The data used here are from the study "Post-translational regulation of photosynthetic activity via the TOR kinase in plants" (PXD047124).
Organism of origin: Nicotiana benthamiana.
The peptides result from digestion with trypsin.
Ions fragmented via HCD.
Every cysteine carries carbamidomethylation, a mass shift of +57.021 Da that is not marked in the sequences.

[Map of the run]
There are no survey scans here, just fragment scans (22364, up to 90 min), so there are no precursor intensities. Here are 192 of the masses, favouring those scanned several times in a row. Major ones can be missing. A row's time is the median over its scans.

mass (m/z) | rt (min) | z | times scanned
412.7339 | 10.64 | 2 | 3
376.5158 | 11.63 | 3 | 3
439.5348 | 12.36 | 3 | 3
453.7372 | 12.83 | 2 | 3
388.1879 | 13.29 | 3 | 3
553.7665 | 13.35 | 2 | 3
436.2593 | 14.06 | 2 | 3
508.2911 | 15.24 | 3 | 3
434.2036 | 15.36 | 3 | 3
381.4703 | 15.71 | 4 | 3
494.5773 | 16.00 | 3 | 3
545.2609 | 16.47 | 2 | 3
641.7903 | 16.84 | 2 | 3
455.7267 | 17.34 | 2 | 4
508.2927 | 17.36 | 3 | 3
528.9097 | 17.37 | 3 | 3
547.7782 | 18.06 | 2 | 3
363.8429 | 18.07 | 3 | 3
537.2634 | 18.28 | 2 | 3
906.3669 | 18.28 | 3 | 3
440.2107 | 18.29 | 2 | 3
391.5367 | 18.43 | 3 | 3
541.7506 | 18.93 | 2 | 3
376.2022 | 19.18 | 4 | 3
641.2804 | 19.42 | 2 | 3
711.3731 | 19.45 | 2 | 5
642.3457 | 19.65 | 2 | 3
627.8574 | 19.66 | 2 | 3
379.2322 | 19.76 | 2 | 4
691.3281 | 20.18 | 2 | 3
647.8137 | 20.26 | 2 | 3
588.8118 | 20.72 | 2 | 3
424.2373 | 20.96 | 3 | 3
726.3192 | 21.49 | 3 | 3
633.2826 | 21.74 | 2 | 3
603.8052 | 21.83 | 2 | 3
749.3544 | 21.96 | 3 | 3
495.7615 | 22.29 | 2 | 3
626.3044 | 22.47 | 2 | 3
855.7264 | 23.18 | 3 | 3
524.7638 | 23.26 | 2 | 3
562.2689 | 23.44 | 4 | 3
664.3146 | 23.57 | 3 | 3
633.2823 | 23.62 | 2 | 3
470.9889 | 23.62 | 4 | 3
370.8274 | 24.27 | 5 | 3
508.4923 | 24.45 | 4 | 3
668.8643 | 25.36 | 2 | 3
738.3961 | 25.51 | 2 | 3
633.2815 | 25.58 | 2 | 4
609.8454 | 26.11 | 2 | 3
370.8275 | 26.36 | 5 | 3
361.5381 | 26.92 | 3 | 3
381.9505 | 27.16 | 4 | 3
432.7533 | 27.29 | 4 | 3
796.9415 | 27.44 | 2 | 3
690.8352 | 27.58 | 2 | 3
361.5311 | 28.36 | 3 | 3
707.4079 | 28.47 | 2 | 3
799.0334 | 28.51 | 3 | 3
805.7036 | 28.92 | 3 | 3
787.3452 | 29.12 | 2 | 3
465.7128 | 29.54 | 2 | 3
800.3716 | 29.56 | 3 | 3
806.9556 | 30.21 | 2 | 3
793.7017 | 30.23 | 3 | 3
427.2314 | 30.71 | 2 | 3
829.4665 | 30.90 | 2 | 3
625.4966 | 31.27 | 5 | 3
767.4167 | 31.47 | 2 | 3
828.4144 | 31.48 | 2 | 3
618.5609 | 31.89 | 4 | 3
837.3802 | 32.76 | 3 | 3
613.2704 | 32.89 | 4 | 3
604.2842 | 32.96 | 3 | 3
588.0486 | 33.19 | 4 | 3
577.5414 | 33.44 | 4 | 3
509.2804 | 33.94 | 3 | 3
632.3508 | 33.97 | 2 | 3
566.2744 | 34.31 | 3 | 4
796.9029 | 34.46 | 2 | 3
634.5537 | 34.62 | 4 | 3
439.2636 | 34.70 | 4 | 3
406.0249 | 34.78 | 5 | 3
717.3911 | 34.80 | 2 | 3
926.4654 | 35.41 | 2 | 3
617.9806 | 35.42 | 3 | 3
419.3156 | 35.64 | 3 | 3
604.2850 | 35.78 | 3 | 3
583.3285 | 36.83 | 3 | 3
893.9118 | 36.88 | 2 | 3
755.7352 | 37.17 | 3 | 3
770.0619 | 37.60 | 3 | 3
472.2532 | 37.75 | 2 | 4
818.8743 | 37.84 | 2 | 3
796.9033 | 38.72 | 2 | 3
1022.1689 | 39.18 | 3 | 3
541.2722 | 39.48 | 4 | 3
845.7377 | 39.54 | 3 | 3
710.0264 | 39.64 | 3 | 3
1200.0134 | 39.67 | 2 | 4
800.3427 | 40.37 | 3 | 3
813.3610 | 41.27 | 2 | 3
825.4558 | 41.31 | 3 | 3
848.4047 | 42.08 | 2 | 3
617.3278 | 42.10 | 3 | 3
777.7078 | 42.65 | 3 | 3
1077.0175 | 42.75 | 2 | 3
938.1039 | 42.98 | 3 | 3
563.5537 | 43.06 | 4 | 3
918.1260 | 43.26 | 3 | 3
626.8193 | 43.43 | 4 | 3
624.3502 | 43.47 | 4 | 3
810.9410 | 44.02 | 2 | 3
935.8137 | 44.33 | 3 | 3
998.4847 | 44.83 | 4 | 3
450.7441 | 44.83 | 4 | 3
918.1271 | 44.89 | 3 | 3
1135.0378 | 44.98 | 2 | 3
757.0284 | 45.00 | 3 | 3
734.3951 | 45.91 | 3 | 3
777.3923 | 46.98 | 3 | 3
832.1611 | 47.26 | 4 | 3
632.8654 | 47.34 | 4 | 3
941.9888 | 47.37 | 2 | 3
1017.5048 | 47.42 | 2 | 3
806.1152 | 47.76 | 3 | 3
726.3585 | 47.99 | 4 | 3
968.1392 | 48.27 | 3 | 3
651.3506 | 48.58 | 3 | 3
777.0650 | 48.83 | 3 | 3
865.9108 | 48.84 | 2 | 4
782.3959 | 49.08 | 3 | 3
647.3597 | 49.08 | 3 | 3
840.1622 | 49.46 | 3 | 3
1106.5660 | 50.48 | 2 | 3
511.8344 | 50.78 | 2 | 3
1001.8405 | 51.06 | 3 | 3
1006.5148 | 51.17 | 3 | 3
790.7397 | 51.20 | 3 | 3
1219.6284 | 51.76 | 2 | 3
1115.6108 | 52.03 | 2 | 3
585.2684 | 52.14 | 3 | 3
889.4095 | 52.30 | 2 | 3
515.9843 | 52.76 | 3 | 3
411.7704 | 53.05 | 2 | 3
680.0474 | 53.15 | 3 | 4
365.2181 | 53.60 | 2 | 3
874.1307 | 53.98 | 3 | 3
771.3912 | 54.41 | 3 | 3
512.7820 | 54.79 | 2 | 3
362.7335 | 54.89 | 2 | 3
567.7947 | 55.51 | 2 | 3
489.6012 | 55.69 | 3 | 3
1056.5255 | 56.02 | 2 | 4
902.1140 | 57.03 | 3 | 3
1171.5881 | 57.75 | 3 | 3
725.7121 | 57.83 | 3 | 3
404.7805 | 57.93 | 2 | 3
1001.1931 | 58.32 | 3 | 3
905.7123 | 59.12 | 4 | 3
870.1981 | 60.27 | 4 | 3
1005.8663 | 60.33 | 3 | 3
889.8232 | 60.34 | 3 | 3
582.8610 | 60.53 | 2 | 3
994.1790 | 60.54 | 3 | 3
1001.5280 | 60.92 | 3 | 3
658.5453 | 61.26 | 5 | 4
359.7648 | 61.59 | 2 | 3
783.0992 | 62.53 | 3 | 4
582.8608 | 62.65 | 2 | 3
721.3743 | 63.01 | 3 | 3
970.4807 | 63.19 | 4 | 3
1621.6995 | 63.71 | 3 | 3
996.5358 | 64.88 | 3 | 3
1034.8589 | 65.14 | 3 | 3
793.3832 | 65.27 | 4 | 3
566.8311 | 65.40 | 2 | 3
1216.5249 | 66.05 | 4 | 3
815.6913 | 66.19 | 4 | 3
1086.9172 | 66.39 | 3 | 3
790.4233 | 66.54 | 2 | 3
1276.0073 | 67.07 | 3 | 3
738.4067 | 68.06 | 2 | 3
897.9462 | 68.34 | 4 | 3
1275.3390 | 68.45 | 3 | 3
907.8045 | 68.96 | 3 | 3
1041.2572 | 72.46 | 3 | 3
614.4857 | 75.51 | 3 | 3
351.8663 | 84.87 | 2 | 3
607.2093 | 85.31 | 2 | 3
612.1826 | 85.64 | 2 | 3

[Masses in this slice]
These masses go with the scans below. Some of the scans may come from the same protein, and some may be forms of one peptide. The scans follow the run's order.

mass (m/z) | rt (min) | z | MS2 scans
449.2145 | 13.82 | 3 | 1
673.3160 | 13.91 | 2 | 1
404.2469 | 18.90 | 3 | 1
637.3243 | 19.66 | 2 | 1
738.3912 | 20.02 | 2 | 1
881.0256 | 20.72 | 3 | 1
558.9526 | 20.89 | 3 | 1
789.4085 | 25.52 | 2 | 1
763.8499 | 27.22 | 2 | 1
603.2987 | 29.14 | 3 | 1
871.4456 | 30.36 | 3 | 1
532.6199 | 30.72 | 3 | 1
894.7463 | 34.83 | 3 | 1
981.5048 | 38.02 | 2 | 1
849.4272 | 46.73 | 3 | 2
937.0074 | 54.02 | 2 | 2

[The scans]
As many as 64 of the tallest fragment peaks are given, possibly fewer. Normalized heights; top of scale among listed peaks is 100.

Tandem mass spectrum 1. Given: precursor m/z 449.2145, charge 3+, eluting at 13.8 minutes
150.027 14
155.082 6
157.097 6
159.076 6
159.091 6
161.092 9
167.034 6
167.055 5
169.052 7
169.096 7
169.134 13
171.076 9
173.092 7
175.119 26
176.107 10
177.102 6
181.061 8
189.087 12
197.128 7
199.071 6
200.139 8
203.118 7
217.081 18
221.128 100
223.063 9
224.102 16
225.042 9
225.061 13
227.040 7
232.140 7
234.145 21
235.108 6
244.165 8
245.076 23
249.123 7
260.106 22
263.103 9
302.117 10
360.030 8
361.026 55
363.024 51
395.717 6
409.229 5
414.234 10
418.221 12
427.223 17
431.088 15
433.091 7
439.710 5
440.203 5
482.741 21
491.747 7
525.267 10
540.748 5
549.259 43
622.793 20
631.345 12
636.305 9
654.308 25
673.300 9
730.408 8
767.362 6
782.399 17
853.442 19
Assignments: y2 234.145, y4 525.267, y5 654.308, y6 782.399, y7 853.442, y7^2+ 427.223, y8^2+ 491.747, y9^2+ 549.259, y10^2+ 622.793, b2 249.123, y5-H2O 636.305, y7-H2O^2+ 418.221, y8-H2O^2+ 482.741, y9-NH3^2+ 540.748, a2 221.128
Peptide: TFDEAKEQYSK, 99%

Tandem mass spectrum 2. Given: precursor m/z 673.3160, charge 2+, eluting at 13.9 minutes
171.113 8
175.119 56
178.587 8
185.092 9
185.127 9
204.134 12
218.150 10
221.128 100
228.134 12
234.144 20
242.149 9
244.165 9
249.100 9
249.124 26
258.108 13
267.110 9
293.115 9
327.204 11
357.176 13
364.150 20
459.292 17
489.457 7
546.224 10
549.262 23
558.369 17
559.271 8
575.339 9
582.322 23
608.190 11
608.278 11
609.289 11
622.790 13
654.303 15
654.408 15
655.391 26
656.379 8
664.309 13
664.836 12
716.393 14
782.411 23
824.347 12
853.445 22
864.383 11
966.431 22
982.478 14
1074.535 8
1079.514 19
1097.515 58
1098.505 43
The same neutral mass as scan 1, in a different charge state and at about the same time. Shared peaks include that scan's b2, y2, y5, y6, y7, y9^2+ and y10^2+.
Assignments: y2 234.144, y5 654.303, y6 782.411, y7 853.445, y8 982.478, y9 1097.515, y9^2+ 549.262, y10^2+ 622.790, b2 249.124, b3 364.150, y9-H2O 1079.514, b5-H2O 546.224, a2 221.128, prec-H2O^2+ 664.309, int(EQ) 258.108
Peptide: TFDEAKEQYSK, 99%

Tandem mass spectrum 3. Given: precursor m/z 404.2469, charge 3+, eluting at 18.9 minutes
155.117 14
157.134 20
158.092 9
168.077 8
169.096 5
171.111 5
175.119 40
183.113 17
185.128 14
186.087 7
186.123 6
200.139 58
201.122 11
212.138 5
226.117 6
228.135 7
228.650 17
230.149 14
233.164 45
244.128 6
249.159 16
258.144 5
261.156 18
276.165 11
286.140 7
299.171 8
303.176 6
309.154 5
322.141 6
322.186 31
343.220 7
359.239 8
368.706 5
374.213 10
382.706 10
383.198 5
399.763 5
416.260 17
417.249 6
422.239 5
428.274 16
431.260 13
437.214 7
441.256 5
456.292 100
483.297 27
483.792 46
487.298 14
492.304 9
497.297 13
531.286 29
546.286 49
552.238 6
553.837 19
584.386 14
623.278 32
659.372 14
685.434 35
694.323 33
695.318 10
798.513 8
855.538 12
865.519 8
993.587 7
Assignments: y1 175.119, y3 359.239, y6 685.434, y6^2+ 343.220, y9^2+ 492.304, b2 228.135, y1-NH3 158.092, y9-NH3^2+ 483.792, a2 200.139, int(GIQ) 299.171
Peptide: INGIQNVLALR, 85%

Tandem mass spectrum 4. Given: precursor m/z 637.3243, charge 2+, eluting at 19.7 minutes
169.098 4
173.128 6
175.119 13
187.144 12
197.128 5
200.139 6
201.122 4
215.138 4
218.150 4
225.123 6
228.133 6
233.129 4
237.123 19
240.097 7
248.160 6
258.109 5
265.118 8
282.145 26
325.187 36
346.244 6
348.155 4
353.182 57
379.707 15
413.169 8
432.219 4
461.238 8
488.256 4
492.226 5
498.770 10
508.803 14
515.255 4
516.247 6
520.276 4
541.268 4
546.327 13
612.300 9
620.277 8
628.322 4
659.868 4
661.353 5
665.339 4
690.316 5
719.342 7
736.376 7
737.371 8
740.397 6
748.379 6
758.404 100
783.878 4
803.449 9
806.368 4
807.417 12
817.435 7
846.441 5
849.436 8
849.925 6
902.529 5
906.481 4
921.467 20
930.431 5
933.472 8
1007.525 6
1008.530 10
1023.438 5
Assignments: y2 218.150, y3 346.244, y5 546.327, y6 661.353, y7 758.404, y7^2+ 379.707, y8 921.467, y8^2+ 461.238, b2 225.123, b3 282.145, b4 353.182, b5 516.247, y2-H2O 200.139, y2-NH3 201.122, y7-H2O 740.397, b3-NH3 265.118, a2 197.128, a4 325.187, prec-H2O^2+ 628.322, int(PDAE) 413.169, int(PDAEKA) 612.300
Peptide: [-17.0265]-QIGAYPDAEKAK, 99%

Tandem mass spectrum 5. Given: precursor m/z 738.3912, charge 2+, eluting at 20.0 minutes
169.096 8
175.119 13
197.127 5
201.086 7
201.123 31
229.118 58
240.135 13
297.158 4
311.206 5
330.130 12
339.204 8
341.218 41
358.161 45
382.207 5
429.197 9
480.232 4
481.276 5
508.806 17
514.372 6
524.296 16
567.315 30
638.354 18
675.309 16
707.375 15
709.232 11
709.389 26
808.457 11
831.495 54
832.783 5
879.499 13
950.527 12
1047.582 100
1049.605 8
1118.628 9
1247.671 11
Assignments: y3 341.218, y5 567.315, y6 638.354, y7 709.389, y8 808.457, y9 879.499, y10 950.527, y11 1047.582, y11^2+ 524.296, y12 1118.628, y13 1247.671, b2 229.118, b3 358.161, b4 429.197, a2 201.123, int(AP) 169.096, int(EA) 201.086, int(APA) 240.135, int(EEA) 330.130, int(PAAV) 339.204, int(PAAVAA) 481.276
Peptide: VEEAPAAVAAPEPPK, 99%

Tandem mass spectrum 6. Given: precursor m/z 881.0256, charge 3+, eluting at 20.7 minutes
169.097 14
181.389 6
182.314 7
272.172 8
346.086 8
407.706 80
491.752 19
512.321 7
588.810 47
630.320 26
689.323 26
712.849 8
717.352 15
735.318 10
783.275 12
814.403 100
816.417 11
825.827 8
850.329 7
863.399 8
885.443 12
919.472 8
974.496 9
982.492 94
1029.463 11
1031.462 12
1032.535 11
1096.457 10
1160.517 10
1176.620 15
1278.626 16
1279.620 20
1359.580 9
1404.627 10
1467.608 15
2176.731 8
Assignments: y8 630.320, y9 717.352, y10 814.403, y10^2+ 407.706, y11 885.443, y12 982.492, y12^2+ 491.752, int(AP) 169.097, int(DDD) 346.086
Peptide: MYQGAGGDM[+15.9949]GGAMDDDAPAPSGGSGAGPK, 25%; MYQGAGGDMGGAM[+15.9949]DDDAPAPSGGSGAGPK, 25%; M[+15.9949]YQGAGGDMGGAMDDDAPAPSGGSGAGPK, 10%
The peaks do not settle the modification site.

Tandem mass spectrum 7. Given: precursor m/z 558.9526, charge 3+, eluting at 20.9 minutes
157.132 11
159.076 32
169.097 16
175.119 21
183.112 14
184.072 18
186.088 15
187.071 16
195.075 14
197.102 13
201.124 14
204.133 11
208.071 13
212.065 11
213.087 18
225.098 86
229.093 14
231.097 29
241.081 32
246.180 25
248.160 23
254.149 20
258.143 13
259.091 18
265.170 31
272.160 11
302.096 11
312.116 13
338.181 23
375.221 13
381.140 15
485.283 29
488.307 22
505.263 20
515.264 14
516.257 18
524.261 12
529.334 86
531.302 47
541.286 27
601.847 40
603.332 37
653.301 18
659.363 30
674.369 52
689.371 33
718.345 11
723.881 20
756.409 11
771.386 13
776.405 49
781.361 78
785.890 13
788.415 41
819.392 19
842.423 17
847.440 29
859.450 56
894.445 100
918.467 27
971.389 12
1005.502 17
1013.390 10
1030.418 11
Assignments: y2 248.160, y5 529.334, y5^2+ 265.170, y11^2+ 601.847, y12^2+ 659.363, y13^2+ 723.881, b2 229.093, b2-NH3 212.065, b9-NH3 1030.418
Peptide: NNEDYRSPAVPALTK, 90%
Likely co-fragmented peptide: SHIQEYWR, charge 2, m/z 559.77; its peaks: y1 175.119, b2 225.098, b3 338.181, y3 524.261, y4 653.301, y5 781.361, y6 894.445

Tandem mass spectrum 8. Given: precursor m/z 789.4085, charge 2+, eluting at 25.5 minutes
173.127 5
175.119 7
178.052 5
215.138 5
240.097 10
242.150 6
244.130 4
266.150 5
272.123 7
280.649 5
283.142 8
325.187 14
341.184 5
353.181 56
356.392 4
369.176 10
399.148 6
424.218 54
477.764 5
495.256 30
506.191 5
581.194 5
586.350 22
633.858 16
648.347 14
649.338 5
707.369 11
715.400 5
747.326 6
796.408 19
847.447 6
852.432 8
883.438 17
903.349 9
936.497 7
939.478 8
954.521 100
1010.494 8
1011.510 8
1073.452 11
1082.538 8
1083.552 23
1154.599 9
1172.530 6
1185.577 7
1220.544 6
Assignments: y6 586.350, y7 715.400, y10 954.521, y10^2+ 477.764, y12 1154.599, b2 240.097, b3 353.181, b4 424.218, b5 495.256, a3 325.187, int(QI) 242.150, int(AAT) 244.130, int(AAE) 272.123, int(AAEP) 369.176
Peptide: [-17.0265]-QQIAAEPAAEPVAATK, 90%

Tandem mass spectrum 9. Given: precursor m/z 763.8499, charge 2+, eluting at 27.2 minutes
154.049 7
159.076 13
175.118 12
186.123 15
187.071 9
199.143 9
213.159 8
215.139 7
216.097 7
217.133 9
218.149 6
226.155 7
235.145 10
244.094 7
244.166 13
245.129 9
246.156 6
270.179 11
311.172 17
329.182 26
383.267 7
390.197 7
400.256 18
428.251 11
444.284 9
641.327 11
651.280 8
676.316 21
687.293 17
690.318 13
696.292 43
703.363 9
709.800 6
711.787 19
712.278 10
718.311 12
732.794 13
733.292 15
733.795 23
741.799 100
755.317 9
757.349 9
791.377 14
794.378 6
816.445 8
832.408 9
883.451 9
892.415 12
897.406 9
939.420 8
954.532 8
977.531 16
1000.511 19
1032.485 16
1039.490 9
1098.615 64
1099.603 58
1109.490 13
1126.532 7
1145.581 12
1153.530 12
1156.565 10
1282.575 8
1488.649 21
Assignments: y2 218.149, y7 791.377, y8 892.415, y9 1039.490, y10 1153.530, y11 1282.575, y12^2+ 690.318, b2 245.129, y4-H2O 428.251, a2 217.133
Peptide: FPENFTGCQDLAK, 90%

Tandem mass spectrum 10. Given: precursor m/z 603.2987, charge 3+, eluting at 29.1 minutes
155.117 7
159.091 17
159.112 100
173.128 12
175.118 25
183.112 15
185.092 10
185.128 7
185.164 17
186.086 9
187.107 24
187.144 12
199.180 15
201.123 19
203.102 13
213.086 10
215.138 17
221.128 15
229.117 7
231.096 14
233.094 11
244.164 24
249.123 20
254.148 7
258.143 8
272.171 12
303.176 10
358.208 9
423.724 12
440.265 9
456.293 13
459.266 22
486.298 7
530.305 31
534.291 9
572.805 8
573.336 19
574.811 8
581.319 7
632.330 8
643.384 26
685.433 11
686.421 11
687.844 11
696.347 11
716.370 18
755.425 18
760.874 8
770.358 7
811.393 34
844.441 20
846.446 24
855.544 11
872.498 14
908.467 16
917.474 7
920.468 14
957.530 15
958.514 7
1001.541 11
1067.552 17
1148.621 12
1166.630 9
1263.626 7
Assignments: y2 244.164, y3 358.208, y4 486.298, y5 573.336, y6 686.421, y7 872.498, y8 1001.541, y9 1148.621, y9^2+ 574.811, y10 1263.626, y10^2+ 632.330, y11^2+ 696.347, y12^2+ 760.874, y13^2+ 811.393, b2 187.107, y11-NH3^2+ 687.844, a2 159.112, W immonium 159.091
Peptide: SVTEQDFEWLSKNPK, 99%

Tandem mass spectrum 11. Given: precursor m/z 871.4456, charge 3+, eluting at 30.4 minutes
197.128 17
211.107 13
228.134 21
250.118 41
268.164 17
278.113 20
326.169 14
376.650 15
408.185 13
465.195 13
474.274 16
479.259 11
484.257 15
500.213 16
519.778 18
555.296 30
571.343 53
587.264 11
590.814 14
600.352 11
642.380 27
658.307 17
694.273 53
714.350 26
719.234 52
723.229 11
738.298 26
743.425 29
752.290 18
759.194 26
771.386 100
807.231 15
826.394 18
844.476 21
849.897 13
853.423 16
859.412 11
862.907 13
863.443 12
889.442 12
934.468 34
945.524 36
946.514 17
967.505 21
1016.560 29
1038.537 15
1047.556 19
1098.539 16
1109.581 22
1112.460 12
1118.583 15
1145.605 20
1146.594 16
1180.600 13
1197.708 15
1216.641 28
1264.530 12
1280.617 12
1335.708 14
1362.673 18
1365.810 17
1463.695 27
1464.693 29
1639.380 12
Assignments: y5 571.343, y6 642.380, y7 743.425, y8 844.476, y9 945.524, y10 1016.560, y11 1145.605, y12 1216.641, b5 587.264, b6 658.307, b7 771.386, b9 967.505, b9^2+ 484.257, b10 1038.537, b10^2+ 519.778, b11 1109.581, b11^2+ 555.296, b12^2+ 590.814, int(PVA) 268.164, int(PVE) 326.169
Peptide: KEEEAAIPVAAASEAEATTTAPVEVK, 99%

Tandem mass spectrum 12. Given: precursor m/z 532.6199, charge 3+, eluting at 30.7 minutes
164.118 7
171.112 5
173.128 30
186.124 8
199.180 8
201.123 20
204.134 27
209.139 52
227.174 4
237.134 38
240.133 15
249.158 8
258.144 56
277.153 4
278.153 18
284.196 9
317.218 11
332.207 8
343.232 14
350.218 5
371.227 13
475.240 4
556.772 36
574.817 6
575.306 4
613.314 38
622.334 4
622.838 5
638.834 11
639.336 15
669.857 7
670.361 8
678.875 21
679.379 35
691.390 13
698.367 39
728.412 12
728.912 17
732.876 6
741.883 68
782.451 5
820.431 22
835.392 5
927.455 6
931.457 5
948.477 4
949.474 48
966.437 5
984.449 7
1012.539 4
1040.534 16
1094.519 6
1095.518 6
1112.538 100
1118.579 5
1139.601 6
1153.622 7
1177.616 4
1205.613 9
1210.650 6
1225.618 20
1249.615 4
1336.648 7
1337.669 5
Assignments: none made
Peptide: unidentified

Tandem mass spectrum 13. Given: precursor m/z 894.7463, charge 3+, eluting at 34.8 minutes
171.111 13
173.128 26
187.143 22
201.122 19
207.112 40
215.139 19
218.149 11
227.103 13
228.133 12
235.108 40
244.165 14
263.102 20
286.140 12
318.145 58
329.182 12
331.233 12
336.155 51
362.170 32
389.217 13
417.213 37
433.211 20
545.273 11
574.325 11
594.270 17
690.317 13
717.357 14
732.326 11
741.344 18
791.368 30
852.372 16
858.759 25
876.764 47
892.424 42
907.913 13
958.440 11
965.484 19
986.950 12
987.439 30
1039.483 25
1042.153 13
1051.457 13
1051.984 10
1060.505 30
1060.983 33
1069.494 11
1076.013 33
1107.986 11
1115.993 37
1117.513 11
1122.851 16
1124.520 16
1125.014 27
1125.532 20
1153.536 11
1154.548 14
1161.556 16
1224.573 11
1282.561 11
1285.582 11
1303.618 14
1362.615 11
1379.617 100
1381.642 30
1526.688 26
Relative to scan 9, the neutral mass is about 1155.53 Da heavier. The peaks in common include scan 9's y2, y7, y8, y9, y10, y11 and y12^2+.
Assignments: y2 218.149, y3 331.233, y5 574.325, y7 791.368, y8 892.424, y9 1039.483, y10 1153.536, y11 1282.561, y12 1379.617, y12^2+ 690.317, y13 1526.688, y15^2+ 907.913, y16^2+ 958.440, y17^2+ 986.950, y19^2+ 1124.520, y21^2+ 1224.573, b2 235.108, b3 336.155, b11 1303.618, y2-NH3 201.122, y12-NH3 1362.615, y18-H2O^2+ 1051.457, y18-NH3^2+ 1051.984, y19-NH3^2+ 1115.993, b3-H2O 318.145, b4-H2O 417.213, b5-H2O 545.273, b11-H2O 1285.582, a2 207.112, int(PE) 227.103, int(VQ) 228.133, int(TVQ) 329.182, y19^2+ isotope 1125.014, y10 isotope 1154.548
Peptide: AYTVQFGTCKFPENFTGCQDLAK, 99%

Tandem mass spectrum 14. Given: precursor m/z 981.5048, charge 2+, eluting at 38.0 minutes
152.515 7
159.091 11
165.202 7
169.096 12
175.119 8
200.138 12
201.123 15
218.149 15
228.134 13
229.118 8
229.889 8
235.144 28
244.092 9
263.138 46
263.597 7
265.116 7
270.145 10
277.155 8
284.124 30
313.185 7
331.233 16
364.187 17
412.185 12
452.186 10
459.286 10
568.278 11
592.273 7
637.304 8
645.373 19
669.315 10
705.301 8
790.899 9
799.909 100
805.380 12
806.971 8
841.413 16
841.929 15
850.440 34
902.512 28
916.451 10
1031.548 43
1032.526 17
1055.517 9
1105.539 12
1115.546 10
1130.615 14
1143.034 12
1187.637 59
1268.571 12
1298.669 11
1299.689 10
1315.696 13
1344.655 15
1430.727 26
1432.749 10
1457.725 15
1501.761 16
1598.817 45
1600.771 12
Assignments: y2 218.149, y3 331.233, y4 459.286, y5 645.373, y8 902.512, y9 1031.548, y10 1130.615, y11 1187.637, y12 1315.696, y13 1430.727, y14 1501.761, y15 1598.817, y15^2+ 799.909, y16^2+ 850.440, b2 263.138, b3 364.187, y2-H2O 200.138, y2-NH3 201.123, y12-NH3 1298.669, y15-H2O^2+ 790.899, y16-NH3^2+ 841.929, a2 235.144, int(PA) 169.096, int(VE) 229.118, int(DQ) 244.092, int(YT) 265.116, int(TPA) 270.145, int(PAD) 284.124, int(QLA) 313.185, W immonium 159.091
Peptide: VYTPADQGVEGSIWQLAK, 99%

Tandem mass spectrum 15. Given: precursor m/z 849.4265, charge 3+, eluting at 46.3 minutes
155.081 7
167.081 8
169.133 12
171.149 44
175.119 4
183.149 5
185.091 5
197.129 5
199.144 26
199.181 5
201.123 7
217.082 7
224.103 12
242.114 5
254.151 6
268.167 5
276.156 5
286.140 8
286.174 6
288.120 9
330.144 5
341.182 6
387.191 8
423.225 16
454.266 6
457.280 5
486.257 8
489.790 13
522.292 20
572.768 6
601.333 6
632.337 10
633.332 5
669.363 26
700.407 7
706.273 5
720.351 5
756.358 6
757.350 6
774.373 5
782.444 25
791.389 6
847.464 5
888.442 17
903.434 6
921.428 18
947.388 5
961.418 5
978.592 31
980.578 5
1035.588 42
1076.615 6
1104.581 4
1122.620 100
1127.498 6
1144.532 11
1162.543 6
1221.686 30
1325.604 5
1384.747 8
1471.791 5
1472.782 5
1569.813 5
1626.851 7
Assignments: y2 276.156, y3 423.225, y4 522.292, y5 669.363, y6 782.444, y8^2+ 489.790, y9 1035.588, y10 1122.620, y11 1221.686, y12 1384.747, y13 1471.791, b2 199.144, b3 286.174, b5 486.257, b8 774.373, b9 921.428, b12 1162.543, b13 1325.604, b3-H2O 268.167, b8-H2O 756.358, b10-NH3 961.418, b12-H2O 1144.532, a2 171.149, int(GP) 155.081, int(PS-H2O) 167.081, int(PV-CO) 169.133, int(PS) 185.091, int(PV) 197.129, int(SE) 217.082, int(GPS-H2O) 224.103, int(GPS) 242.114, int(GPV) 254.151, int(SEA) 288.120, int(VSGP) 341.182, int(VSEA) 387.191, int(PVLF) 457.280
Peptide: VVSEASSNFGPSYVSGPVLFVFEK, 90%

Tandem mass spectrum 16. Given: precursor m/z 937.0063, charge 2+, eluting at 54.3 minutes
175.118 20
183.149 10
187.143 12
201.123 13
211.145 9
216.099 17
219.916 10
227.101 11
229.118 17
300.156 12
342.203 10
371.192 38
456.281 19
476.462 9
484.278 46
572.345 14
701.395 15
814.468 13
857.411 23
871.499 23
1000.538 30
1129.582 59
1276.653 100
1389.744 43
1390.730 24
Assignments: y1 175.118, y5 572.345, y6 701.395, y7 814.468, y8 871.499, y9 1000.538, y10 1129.582, y11 1276.653, y12 1389.744, b4 371.192, b5 484.278, a5 456.281, int(LD-CO) 201.123, int(LD) 229.118, int(ALD) 300.156, int(LDL) 342.203
Peptide: AALDLLFEEGLENVIAR, 99%

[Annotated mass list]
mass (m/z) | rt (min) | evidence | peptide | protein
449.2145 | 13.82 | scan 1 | TFDEAKEQYSK | Putative plasma membrane-associated cation-binding protein 1 (A0A286RNF4)
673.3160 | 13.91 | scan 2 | TFDEAKEQYSK | Putative plasma membrane-associated cation-binding protein 1 (A0A286RNF4)
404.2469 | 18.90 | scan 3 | INGIQNVLALR | a variant or close relative of Methylenetetrahydrofolate reductase (A0A1S4DQY5)
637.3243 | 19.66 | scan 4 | [-17.0265]-QIGAYPDAEKAK | 60S ribosomal protein L4-1-like (A0A1U7YQQ1)
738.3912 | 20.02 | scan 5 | VEEAPAAVAAPEPPK | Putative plasma membrane-associated cation-binding protein 1 (A0A286RNF4)
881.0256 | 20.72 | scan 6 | MYQGAGGDM[+15.9949]GGAMDDDAPAPSGGSGAGPK (only a guess) | HSP70, if the peptide is right
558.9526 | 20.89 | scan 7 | NNEDYRSPAVPALTK | alanine--glyoxylate transaminase (A0A1U7WMP7)
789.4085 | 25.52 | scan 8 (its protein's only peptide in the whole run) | [-17.0265]-QQIAAEPAAEPVAATK | Nucleolin-like isoform X1 (A0A1U7VBM2) (rests on one peptide)
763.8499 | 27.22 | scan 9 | FPENFTGCQDLAK | Photosystem I reaction center subunit N, chloroplastic (A0A1U7W5F6)
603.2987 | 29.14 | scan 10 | SVTEQDFEWLSKNPK | 5-epiaristolochene synthase (A0A1U7WBF8)
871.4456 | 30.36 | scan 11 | KEEEAAIPVAAASEAEATTTAPVEVK | Putative plasma membrane-associated cation-binding protein 1 (A0A286RNF4)
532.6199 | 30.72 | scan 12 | unknown | -
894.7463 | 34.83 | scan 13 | AYTVQFGTCKFPENFTGCQDLAK | Photosystem I reaction center subunit N, chloroplastic (A0A1U7W5F6)
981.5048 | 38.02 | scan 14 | VYTPADQGVEGSIWQLAK | 9-lox
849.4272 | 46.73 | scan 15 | VVSEASSNFGPSYVSGPVLFVFEK | Putative plasma membrane-associated cation-binding protein 1 (A0A286RNF4)
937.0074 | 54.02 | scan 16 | AALDLLFEEGLENVIAR | alanine--glyoxylate transaminase (A0A1U7WMP7)

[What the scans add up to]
- Scans 1, 2, 5, 11 and 15: 4 peptides of Putative plasma membrane-associated cation-binding protein 1 (A0A286RNF4, Nicotiana benthamiana). These scans cover residues 32-42, 102-125, 136-161 and 221-235 of its 238 residues.
- Scans 7 and 16: 2 peptides of alanine--glyoxylate transaminase (LOC104225772, A0A1U7WMP7, Nicotiana sylvestris). These scans cover residues 31-45 and 261-277 of its 401 residues.
- Scans 9 and 13: 2 peptides of Photosystem I reaction center subunit N, chloroplastic (LOC104222818, A0A1U7W5F6, Nicotiana sylvestris). These scans cover residues 115-137 of its 168 residues.